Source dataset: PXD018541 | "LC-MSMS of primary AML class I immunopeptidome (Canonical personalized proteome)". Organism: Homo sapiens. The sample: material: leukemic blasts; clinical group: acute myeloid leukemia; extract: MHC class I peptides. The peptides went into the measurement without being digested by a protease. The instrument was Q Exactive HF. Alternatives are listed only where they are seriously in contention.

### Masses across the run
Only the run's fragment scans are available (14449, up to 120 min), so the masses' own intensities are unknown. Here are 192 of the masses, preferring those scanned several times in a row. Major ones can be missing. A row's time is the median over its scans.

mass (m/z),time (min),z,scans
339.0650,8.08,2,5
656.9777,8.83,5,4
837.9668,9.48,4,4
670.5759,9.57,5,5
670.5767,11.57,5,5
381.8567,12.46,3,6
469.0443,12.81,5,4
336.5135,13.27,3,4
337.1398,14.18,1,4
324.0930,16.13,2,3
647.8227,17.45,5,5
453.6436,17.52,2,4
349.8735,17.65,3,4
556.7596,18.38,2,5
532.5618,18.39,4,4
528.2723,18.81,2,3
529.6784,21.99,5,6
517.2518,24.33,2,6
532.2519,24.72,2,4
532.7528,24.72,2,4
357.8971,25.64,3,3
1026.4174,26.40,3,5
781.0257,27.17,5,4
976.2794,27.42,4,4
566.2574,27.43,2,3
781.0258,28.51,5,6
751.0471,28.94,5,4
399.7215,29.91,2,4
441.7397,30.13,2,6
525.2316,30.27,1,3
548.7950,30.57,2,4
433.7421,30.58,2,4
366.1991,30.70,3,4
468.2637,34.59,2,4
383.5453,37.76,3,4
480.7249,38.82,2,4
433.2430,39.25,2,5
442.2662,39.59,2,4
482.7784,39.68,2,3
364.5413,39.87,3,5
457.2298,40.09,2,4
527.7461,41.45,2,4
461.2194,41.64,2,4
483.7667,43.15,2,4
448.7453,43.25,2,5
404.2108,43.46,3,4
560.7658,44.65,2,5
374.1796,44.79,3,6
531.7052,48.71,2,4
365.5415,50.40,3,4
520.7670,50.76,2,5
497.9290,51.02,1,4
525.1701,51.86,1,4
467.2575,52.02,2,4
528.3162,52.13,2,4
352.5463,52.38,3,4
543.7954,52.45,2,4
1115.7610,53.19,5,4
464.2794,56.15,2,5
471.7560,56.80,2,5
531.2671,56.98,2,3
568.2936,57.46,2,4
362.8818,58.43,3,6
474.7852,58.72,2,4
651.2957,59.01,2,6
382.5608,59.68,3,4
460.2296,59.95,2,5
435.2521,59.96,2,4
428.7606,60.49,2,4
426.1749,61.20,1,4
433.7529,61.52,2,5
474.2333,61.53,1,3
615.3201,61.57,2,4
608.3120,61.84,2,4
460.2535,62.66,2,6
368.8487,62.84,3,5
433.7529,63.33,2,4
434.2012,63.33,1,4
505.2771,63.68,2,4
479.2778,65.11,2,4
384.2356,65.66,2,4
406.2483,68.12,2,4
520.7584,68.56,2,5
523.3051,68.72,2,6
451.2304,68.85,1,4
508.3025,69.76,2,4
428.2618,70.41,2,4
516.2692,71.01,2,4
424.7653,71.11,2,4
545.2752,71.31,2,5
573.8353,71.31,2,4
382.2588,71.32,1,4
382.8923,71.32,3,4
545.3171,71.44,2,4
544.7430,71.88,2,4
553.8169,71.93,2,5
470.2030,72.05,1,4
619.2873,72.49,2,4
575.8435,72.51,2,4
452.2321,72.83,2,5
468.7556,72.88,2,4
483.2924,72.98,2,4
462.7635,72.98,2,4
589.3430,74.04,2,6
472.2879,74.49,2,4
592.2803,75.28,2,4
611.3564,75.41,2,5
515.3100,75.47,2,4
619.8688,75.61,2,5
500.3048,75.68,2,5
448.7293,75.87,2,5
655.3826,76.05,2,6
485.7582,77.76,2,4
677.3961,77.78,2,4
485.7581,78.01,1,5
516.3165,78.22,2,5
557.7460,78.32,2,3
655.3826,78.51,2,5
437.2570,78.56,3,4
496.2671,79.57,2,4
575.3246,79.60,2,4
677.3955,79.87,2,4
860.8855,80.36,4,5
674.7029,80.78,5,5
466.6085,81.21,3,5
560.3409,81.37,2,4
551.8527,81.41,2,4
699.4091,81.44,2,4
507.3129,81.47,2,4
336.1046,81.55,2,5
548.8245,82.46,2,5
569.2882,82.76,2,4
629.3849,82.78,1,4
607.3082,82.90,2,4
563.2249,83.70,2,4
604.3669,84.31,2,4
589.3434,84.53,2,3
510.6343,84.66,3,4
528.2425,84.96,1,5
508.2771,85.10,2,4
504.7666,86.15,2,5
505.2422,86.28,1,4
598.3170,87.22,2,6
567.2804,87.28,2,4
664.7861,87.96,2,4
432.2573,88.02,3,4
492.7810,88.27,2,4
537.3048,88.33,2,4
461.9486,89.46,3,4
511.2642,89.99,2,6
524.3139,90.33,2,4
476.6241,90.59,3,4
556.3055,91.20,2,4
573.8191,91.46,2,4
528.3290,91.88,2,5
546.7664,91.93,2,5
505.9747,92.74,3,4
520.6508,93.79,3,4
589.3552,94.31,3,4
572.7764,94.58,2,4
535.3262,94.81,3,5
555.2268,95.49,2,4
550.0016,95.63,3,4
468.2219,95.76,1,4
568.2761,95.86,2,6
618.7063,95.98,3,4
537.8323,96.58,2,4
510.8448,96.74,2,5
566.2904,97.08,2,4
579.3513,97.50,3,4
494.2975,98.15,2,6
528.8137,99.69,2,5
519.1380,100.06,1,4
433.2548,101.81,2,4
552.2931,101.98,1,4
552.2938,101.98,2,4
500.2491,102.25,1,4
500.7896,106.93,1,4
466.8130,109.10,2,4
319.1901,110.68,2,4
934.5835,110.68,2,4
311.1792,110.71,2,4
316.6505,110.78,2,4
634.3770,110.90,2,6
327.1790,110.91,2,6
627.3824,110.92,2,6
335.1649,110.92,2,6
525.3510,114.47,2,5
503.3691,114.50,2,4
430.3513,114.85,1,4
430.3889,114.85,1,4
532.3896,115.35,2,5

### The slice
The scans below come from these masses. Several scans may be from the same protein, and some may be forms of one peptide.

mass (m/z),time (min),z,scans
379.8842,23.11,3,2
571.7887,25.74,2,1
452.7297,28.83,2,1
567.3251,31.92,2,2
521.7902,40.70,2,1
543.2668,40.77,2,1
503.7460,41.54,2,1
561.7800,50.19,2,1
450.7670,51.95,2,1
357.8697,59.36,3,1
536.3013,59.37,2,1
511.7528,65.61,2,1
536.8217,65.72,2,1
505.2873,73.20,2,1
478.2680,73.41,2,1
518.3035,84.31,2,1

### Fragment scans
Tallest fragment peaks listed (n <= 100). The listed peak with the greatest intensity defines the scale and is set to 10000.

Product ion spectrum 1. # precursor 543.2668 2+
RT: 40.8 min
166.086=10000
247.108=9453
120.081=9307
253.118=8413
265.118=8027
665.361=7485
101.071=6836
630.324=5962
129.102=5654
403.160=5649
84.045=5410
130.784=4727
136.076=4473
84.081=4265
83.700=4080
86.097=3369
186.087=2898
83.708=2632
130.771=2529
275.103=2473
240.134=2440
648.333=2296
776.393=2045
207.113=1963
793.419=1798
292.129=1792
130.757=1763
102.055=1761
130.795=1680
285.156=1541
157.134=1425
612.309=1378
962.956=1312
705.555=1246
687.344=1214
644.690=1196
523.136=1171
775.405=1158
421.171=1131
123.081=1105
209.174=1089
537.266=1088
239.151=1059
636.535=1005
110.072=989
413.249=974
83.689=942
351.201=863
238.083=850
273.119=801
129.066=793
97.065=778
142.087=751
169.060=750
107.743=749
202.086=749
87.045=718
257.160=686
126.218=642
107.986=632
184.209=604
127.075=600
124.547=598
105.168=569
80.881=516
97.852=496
Identified fragments:
y1 +F 166.086
y2 +S 253.118
y5 +VGQ 537.266
y6 +K 665.361
y7 +Q 793.419
b3 +EYQ 421.171
b5 +KV 648.333
y7-H2O 775.405
y7-NH3 776.393
b2-H2O 275.103
b3-H2O 403.160
b5-H2O 630.324
b6-H2O 687.344
a1 102.055
a2 265.118
internal GQ 186.087
internal QK 257.160
internal GQS 273.119
internal VGQ 285.156
internal YQ 292.129
internal QKVG 413.249
immonium E-H2O 84.045
immonium K-NH3 84.081
immonium Q 101.071
immonium F 120.081
immonium Y 136.076
Peptide call: EYQKVGQSF
Match confidence: almost certain

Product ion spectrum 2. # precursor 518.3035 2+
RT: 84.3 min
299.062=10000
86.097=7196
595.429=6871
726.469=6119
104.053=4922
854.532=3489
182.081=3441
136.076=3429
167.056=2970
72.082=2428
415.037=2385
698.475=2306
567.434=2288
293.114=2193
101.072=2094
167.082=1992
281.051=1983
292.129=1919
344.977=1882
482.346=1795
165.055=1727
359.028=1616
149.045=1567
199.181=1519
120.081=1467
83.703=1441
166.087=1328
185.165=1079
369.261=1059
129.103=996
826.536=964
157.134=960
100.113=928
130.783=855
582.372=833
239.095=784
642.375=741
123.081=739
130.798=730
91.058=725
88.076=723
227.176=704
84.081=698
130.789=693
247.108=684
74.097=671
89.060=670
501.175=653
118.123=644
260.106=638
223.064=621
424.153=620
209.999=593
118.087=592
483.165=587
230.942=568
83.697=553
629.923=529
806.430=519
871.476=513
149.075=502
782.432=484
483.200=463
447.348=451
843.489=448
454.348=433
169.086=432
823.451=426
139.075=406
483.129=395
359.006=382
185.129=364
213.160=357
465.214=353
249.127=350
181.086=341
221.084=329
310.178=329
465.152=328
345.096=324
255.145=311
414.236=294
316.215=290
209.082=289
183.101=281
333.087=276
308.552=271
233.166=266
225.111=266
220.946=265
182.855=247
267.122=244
Identified fragments:
y1 +Y 182.081
y6 823.451
b2 +VI 213.160
b3 +R 369.261
b4 +L 482.346
b5 +I 595.429
b6 +M 726.469
b7 +Q 854.532
y2-H2O 292.129
y2-NH3 293.114
y3-NH3 424.153
y6-NH3 806.430
b4-NH3²⁺ 233.166
a2 185.165
a4 454.348
a5 567.434
a6 698.475
a7 826.536
immonium V 72.082
immonium L/I 86.097
immonium Q 101.072
immonium M 104.053
immonium Y 136.076
Peptide call: VIRLIMQY
Match confidence: almost certain

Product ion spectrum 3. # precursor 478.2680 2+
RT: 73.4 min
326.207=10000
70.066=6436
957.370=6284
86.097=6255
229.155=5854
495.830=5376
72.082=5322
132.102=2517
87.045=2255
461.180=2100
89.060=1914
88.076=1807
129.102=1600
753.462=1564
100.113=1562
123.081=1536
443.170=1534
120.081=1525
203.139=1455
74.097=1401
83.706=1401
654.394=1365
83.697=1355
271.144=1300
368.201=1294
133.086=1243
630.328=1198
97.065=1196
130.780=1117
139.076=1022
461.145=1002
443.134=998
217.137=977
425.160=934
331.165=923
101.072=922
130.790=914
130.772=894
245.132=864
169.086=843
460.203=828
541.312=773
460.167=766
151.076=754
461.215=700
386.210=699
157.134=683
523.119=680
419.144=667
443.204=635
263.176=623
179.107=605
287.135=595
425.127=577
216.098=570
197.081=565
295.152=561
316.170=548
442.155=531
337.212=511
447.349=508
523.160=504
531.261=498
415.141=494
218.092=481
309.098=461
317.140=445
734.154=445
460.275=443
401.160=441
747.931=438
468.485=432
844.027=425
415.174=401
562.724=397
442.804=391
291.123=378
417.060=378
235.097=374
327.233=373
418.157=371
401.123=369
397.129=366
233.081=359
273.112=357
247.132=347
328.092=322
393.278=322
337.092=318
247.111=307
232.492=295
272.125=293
Identified fragments:
y1 +I 132.102
y2 +P 229.155
y3 +P 326.207
b3 +CVL 316.170
b5 +NT 531.261
b6 +V 630.328
immonium P 70.066
immonium V 72.082
immonium L/I 86.097
Peptide call: CVLNTVPPI
Match confidence: almost certain

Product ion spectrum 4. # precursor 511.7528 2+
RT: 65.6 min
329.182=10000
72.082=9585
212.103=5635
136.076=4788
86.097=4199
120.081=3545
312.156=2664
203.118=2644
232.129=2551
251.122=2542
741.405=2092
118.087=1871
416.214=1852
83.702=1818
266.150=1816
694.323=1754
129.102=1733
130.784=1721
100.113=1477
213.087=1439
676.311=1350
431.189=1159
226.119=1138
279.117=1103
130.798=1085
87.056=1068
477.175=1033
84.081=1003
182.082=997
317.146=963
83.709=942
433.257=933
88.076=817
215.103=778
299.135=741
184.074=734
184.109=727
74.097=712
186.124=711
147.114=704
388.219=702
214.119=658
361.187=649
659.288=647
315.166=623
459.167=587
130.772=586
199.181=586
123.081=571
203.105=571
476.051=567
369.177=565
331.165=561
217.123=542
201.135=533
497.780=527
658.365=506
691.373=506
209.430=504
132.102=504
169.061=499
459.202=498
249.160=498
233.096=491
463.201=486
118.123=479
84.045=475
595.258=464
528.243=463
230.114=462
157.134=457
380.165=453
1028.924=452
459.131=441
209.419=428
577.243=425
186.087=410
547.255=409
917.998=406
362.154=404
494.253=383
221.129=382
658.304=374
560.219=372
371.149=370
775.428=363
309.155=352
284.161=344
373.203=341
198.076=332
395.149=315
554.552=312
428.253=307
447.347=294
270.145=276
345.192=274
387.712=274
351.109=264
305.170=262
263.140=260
Identified fragments:
y1 +V 118.087
y2 +N 232.129
y3 +P 329.182
y4 +V 428.253
b2 +FM 279.117
b3 +T 380.165
b5 +TN 595.258
b6 +V 694.323
y2-H2O 214.119
y2-NH3 215.103
y3-NH3 312.156
b3-H2O 362.154
b4-H2O 463.201
b5-H2O 577.243
b6-H2O 676.311
a2 251.122
internal TTN-H2O 299.135
internal TNV 315.166
internal TTN 317.146
internal TTNV 416.214
immonium V 72.082
immonium N 87.056
immonium F 120.081
Peptide call: FMTTNVPNV
Match confidence: almost certain

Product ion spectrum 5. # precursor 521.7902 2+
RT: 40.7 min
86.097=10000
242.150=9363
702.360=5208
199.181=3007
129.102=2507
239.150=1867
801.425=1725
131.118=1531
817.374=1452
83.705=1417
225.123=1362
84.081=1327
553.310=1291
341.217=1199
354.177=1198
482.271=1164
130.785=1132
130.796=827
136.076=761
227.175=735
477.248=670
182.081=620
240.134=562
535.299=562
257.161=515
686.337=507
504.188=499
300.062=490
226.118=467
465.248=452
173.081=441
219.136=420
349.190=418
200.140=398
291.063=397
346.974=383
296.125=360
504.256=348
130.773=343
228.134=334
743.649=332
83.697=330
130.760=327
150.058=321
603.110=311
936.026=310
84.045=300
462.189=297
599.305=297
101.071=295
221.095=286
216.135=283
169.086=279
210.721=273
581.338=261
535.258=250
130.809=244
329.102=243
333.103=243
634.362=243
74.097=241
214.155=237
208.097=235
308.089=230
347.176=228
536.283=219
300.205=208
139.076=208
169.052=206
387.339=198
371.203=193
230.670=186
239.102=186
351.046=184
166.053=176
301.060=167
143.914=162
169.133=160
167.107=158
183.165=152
Identified fragments:
y1 +M 150.058
y2 +A 221.095
y3 +K 349.190
y4 +Q 477.248
y6 +PQ 702.360
y7 +V 801.425
y8²⁺ +Q 465.248
b2 +IQ 242.150
b3 +V 341.217
b2-NH3 225.123
a2 214.155
internal KA 200.140
internal PQ 226.118
internal QV 228.134
internal QK 257.161
internal PQQ 354.177
internal PQQK 482.271
internal PQQKA 553.310
immonium Q-NH3 84.045
immonium K-NH3 84.081
immonium L/I 86.097
immonium Q 101.071
Peptide call: IQVPQQKAM
Match confidence: almost certain

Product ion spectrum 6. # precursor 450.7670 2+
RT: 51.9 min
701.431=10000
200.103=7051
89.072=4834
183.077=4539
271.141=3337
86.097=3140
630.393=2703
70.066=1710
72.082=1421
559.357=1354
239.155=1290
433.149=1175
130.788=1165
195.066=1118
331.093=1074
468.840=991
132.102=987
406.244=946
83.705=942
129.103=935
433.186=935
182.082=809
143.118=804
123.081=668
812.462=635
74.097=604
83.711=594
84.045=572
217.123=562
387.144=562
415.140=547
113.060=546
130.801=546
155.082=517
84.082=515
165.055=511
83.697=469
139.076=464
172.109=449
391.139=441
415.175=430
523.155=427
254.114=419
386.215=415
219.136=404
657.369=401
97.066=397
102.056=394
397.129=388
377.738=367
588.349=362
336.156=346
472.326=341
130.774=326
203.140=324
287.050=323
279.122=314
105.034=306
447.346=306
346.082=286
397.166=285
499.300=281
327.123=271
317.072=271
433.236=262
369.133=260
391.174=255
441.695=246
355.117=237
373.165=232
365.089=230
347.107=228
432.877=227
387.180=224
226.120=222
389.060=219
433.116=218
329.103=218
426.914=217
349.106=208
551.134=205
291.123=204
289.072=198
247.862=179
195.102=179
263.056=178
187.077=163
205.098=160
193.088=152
Identified fragments:
y1 +L 132.102
y2 +A 203.140
y4 +RL 472.326
y5 +S 559.357
y6 +A 630.393
y7 +A 701.431
b2 +AQ 200.103
b3 +A 271.141
y8-NH3 812.462
y8-H2O²⁺ 406.244
b2-NH3 183.077
b3-NH3 254.114
a2 172.109
internal AASR 386.215
immonium Q-NH3 84.045
immonium L/I 86.097
Peptide call: AQAASRLAL
Match confidence: almost certain

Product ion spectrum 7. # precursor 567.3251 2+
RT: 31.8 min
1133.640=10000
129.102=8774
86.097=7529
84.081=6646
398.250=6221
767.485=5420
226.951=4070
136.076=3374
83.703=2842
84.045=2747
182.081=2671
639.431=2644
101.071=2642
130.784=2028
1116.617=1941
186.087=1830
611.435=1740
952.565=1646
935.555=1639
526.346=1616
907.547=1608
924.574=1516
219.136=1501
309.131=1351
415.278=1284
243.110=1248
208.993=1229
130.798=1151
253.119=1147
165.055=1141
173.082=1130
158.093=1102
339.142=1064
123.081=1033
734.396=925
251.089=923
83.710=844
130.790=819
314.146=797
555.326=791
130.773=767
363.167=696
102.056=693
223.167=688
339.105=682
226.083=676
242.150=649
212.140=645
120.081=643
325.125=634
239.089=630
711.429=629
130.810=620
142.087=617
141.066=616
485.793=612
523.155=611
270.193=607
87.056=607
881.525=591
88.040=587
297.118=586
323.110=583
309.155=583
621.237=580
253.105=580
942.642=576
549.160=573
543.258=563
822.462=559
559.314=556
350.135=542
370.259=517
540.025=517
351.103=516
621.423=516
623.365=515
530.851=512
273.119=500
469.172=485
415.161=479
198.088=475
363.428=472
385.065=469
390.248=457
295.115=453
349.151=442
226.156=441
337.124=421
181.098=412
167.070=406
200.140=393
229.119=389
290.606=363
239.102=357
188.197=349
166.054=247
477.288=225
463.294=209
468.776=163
Identified fragments:
y1 +Y 182.081
y2 +A 253.119
b2 +RL 270.193
b3 +Q 398.250
b4 +K 526.346
b5 +I 639.431
b6 +Q 767.485
b7 +N 881.525
b8 +A 952.565
y3-H2O 349.151
y3-NH3 350.135
b5-H2O 621.423
a3 370.259
a5 611.435
a8 924.574
parent 1133.640
internal QNA 314.146
immonium Q-NH3 84.045
immonium K-NH3 84.081
immonium L/I 86.097
immonium N 87.056
immonium Q 101.071
immonium Y 136.076
Peptide call: RLQKIQNAY
Match confidence: almost certain

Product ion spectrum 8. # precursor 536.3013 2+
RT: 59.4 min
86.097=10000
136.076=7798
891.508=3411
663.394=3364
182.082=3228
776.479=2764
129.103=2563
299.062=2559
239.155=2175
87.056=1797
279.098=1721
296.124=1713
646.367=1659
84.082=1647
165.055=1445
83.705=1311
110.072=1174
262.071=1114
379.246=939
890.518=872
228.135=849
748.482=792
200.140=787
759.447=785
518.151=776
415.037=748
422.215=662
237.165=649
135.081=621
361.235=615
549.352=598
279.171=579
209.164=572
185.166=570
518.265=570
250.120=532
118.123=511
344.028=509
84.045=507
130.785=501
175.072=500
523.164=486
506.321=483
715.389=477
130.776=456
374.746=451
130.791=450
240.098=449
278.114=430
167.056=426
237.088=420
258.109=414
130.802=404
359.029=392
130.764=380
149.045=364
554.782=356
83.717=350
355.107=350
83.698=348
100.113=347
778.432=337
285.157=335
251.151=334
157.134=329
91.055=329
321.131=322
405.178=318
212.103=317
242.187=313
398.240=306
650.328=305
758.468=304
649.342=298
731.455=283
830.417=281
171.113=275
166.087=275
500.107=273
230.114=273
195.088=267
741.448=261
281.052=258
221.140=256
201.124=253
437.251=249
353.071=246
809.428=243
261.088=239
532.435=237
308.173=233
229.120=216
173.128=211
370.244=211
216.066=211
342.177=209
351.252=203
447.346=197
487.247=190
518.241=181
Identified fragments:
y1 +Y 182.082
y2 +N 296.124
y7 830.417
b2 +KL 242.187
b3 +H 379.246
b5 +GL 549.352
b6 +N 663.394
b7 +I 776.479
b8 +N 890.518
y2-H2O 278.114
y2-NH3 279.098
b3-H2O 361.235
b6-NH3 646.367
b7-H2O 758.468
b7-NH3 759.447
b8-NH3²⁺ 437.251
a3 351.252
a7 748.482
internal GL 171.113
internal HG 195.088
internal LN-CO 200.140
internal LN 228.135
internal LH 251.151
internal GLN 285.157
internal LHG 308.173
internal NIN 342.177
internal GLNI 398.240
internal HGLN 422.215
immonium K-NH3 84.082
immonium L/I 86.097
immonium N 87.056
immonium H 110.072
immonium Y 136.076
Peptide call: KLHGLNINY
Match confidence: almost certain

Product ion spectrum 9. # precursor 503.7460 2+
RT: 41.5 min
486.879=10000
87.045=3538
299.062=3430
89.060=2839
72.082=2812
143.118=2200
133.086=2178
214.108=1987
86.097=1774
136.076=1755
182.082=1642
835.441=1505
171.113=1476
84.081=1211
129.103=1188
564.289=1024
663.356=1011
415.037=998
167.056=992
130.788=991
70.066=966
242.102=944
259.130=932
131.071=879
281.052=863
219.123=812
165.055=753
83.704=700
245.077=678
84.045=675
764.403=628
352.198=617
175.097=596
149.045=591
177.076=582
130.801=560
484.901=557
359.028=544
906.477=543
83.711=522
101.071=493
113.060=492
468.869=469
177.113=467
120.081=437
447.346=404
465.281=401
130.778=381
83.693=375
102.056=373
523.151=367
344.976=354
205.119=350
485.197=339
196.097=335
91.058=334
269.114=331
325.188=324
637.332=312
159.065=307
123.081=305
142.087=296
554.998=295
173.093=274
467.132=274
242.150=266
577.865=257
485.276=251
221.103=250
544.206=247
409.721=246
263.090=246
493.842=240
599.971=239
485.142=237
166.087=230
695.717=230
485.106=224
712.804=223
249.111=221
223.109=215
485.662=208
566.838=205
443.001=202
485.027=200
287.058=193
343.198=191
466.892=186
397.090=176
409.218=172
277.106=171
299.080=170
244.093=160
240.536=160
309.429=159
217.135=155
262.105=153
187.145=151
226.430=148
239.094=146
Identified fragments:
y1 +Y 182.082
y2 +S 269.114
b3 +ITH 352.198
b4 +I 465.281
b6 +GD 637.332
a2 187.145
immonium L/I 86.097
immonium Y 136.076
Peptide call: ITHIGDTSY
Match confidence: highly likely

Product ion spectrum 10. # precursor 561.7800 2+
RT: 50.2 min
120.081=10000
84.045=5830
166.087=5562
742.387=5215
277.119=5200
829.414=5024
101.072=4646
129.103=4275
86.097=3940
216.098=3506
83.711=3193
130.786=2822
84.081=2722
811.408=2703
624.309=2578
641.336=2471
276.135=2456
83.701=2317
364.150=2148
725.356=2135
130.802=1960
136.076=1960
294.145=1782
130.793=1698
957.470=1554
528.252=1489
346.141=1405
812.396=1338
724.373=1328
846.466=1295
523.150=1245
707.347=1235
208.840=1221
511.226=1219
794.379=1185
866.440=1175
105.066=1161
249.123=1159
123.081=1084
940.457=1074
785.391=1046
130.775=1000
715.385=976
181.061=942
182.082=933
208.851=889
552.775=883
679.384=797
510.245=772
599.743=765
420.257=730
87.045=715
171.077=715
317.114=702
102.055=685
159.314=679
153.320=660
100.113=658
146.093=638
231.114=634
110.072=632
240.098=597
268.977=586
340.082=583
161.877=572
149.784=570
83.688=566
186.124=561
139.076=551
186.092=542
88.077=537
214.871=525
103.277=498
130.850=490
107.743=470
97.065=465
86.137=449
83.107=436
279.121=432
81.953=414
Identified fragments:
y1 +F 166.087
y2 +Q 294.145
y7 866.440
b4 528.252
b5 +L 641.336
b6 +T 742.387
b7 +S 829.414
b8 +Q 957.470
y2-H2O 276.135
y2-NH3 277.119
y3-NH3 364.150
b2-NH3 240.098
b4-H2O 510.245
b4-NH3 511.226
b5-NH3 624.309
b6-H2O 724.373
b6-NH3 725.356
b7-H2O 811.408
b7-NH3 812.396
b8-NH3 940.457
a1 101.072
parent-H2O²⁺ 552.775
internal SQ 216.098
immonium Q-NH3 84.045
immonium L/I 86.097
immonium F 120.081
Peptide call: QQRDLTSQF
Match confidence: almost certain

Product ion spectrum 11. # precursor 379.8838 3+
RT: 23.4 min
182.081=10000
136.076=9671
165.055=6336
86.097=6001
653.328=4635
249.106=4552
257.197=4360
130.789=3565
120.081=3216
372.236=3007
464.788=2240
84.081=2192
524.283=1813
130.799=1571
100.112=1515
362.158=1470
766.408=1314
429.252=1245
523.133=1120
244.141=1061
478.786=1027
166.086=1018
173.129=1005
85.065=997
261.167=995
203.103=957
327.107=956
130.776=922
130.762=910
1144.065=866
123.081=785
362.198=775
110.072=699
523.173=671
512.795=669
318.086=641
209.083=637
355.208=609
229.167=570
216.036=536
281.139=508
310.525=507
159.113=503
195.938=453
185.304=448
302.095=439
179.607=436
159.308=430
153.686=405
Identified fragments:
y1 +Y 182.081
y4 +RSV 524.283
y5 +E 653.328
y6 +L 766.408
b2 +RS 244.141
b3 +K 372.236
b7²⁺ 429.252
b8²⁺ +V 478.786
b3-NH3 355.208
immonium K-NH3 84.081
immonium L/I 86.097
immonium Y 136.076
Peptide call: RSKLERSVY
Match confidence: almost certain

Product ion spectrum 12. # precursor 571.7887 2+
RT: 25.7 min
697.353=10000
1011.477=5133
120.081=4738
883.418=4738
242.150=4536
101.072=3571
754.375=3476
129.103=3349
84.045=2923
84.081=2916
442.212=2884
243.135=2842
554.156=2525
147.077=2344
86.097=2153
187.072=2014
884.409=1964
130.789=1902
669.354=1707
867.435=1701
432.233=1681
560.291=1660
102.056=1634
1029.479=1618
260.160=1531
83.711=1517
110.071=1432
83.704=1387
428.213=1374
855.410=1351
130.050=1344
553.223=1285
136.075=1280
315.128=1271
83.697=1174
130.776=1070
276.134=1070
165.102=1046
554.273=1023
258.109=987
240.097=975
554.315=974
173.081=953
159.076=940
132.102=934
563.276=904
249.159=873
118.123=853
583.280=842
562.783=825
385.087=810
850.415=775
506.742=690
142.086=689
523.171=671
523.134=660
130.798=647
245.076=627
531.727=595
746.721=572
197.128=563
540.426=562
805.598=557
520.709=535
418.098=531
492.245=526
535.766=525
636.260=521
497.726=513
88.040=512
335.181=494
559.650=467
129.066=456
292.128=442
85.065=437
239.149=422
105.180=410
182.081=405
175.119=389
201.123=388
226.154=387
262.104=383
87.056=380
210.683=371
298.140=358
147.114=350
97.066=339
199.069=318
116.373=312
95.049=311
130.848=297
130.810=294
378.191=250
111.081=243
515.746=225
Identified fragments:
y1 +L 132.102
y2 +Q 260.160
y5 +HGE 583.280
y7 +RQ 867.435
b2 +FQ 276.134
b3 +R 432.233
b4 +Q 560.291
b5 +H 697.353
b6 +G 754.375
b7 +E 883.418
b7²⁺ 442.212
b8 +Q 1011.477
y2-H2O 242.150
y2-NH3 243.135
y4-H2O 428.213
y7-NH3 850.415
b8-NH3²⁺ 497.726
a5 669.354
parent-H2O²⁺ 562.783
parent-NH3²⁺ 563.276
internal GE-CO 159.076
internal GE 187.072
internal EQ-H2O 240.097
internal EQ 258.109
internal GEQ 315.128
immonium E-H2O 84.045
immonium L/I 86.097
immonium Q 101.072
immonium E 102.056
immonium H 110.071
immonium F 120.081
Peptide call: FQRQHGEQL
Match confidence: almost certain

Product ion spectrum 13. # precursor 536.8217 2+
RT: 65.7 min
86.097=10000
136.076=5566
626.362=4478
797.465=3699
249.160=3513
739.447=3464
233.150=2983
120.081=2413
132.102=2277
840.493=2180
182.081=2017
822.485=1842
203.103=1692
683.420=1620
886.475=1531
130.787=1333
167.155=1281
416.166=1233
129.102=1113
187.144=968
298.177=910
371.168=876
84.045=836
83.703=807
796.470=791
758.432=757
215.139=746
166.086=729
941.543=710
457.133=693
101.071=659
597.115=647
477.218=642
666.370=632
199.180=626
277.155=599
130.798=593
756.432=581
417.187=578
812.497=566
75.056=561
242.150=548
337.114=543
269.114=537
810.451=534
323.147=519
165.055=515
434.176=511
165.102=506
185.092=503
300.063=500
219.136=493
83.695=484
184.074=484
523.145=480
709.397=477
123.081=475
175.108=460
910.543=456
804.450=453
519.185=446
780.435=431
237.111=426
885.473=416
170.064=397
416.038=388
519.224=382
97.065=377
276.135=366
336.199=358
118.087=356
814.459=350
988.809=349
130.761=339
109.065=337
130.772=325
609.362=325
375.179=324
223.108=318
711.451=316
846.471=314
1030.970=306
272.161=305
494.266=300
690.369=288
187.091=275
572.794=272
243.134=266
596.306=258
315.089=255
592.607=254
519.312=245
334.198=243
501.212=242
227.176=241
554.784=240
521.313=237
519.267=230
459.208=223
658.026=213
Identified fragments:
y1 +L 132.102
y2 +T 233.150
y3 +T 334.198
y6 +NEI 690.369
y7 +R 846.471
b2 +IL 227.176
b5 +RNE 626.362
b6 +I 739.447
b7 +T 840.493
b8 +T 941.543
y2-H2O 215.139
b7-H2O 822.485
a2 199.180
a6 711.451
a7 812.497
immonium E-H2O 84.045
immonium L/I 86.097
Peptide call: ILRNEITTL
Match confidence: almost certain

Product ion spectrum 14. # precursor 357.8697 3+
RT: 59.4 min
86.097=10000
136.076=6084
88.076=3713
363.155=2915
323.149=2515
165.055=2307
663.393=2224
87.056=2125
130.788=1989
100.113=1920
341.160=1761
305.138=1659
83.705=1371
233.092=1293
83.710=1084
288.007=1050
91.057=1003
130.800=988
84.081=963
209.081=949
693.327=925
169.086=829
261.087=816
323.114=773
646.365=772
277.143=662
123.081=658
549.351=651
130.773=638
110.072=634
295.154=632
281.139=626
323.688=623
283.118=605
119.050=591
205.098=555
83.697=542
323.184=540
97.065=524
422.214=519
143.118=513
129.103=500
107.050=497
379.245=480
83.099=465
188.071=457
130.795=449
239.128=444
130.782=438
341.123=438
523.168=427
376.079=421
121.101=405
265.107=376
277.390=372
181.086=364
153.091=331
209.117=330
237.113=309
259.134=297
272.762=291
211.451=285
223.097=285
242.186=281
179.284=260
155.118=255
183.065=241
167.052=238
The same neutral mass as scan 8, in a different charge state and at about the same time. The peaks in common include scan 8's b2, b3, b5 and b6.
Identified fragments:
b2 +KL 242.186
b3 +H 379.245
b5 +GL 549.351
b6 +N 663.393
b6-NH3 646.365
b6-NH3²⁺ 323.688
internal HGLN 422.214
immonium K-NH3 84.081
immonium L/I 86.097
immonium N 87.056
immonium H 110.072
immonium Y 136.076
Peptide call: KLHGLNINY
Match confidence: highly likely

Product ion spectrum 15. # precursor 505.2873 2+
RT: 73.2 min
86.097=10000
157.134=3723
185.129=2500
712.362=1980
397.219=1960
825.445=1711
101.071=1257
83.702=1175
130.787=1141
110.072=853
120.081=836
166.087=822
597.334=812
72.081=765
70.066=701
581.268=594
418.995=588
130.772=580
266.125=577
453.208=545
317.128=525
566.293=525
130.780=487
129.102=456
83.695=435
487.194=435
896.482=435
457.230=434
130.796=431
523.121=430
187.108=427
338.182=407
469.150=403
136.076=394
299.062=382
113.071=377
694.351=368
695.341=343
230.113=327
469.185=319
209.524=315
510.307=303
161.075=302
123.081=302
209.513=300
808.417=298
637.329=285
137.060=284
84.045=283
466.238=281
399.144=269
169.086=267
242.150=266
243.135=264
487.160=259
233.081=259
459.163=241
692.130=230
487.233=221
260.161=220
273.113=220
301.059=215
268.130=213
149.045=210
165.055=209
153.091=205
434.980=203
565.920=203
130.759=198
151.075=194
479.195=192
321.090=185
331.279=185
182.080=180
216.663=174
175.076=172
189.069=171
Identified fragments:
y2 +QL 260.161
y3 +H 397.219
y4 +I 510.307
y5 +S 597.334
y6 +D 712.362
y7 +I 825.445
y8 +A 896.482
b2 +LA 185.129
y2-H2O 242.150
y2-NH3 243.135
y6-H2O 694.351
y6-NH3 695.341
y7-NH3 808.417
a2 157.134
internal HQ 266.125
internal SIH 338.182
internal DSIH 453.208
internal SIHQ 466.238
immonium Q-NH3 84.045
immonium L/I 86.097
immonium Q 101.071
immonium H 110.072
Peptide call: LAIDSIHQL
Match confidence: almost certain

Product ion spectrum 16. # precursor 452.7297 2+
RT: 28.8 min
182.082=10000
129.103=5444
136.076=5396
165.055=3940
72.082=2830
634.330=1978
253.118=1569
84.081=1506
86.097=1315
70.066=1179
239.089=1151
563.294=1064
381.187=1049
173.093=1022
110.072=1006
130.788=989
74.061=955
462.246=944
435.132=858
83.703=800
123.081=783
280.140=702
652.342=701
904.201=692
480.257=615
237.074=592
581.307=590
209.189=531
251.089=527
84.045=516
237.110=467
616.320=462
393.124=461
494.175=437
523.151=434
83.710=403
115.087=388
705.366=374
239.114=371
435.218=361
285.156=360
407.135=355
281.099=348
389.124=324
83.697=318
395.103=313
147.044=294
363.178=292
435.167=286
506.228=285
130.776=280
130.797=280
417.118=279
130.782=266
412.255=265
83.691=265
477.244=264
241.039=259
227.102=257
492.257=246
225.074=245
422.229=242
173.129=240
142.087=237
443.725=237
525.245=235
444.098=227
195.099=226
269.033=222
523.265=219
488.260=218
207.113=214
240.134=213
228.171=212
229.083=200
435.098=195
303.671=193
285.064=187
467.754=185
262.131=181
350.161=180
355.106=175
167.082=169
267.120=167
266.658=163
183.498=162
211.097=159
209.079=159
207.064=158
Identified fragments:
y1 +Y 182.082
y2 +A 253.118
b3 +AAH 280.140
b4 +T 381.187
b5 +V 480.257
b6 +T 581.307
b7 +A 652.342
b3-H2O 262.131
b4-H2O 363.178
b5-H2O 462.246
b6-H2O 563.294
b7-H2O 634.330
b8-H2O 705.366
a2 115.087
parent-H2O²⁺ 443.725
internal TA 173.093
internal HT 239.114
immonium V 72.082
immonium T 74.061
immonium H 110.072
immonium Y 136.076
Peptide call: AAHTVTAAY
Match confidence: almost certain

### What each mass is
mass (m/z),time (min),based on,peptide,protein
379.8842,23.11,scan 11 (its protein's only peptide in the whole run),RSKLERSVY,BAHCC1 (rests on one peptide)
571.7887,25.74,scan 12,FQRQHGEQL,PUM1
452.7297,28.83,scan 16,AAHTVTAAY,ZFR
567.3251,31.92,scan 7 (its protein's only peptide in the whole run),RLQKIQNAY,ING5 (rests on one peptide)
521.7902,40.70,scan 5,IQVPQQKAM,POLDIP3
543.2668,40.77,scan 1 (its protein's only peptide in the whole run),EYQKVGQSF,SNX18 (rests on one peptide)
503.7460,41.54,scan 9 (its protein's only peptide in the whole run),ITHIGDTSY,ZNF430 (rests on one peptide)
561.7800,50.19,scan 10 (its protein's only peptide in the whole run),QQRDLTSQF,NIBAN1 (rests on one peptide)
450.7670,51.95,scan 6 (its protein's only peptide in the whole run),AQAASRLAL,CBX2 (rests on one peptide)
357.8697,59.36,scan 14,KLHGLNINY,SF3A3
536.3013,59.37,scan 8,KLHGLNINY,SF3A3
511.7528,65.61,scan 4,FMTTNVPNV,ADD1
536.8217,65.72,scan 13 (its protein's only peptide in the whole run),ILRNEITTL,NIN (rests on one peptide)
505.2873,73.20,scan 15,LAIDSIHQL,STK38 (or a close relative)
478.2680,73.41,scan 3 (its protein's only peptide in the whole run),CVLNTVPPI,CAMTA1 (rests on one peptide)
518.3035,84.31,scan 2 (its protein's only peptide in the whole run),VIRLIMQY,SMU1 (rests on one peptide)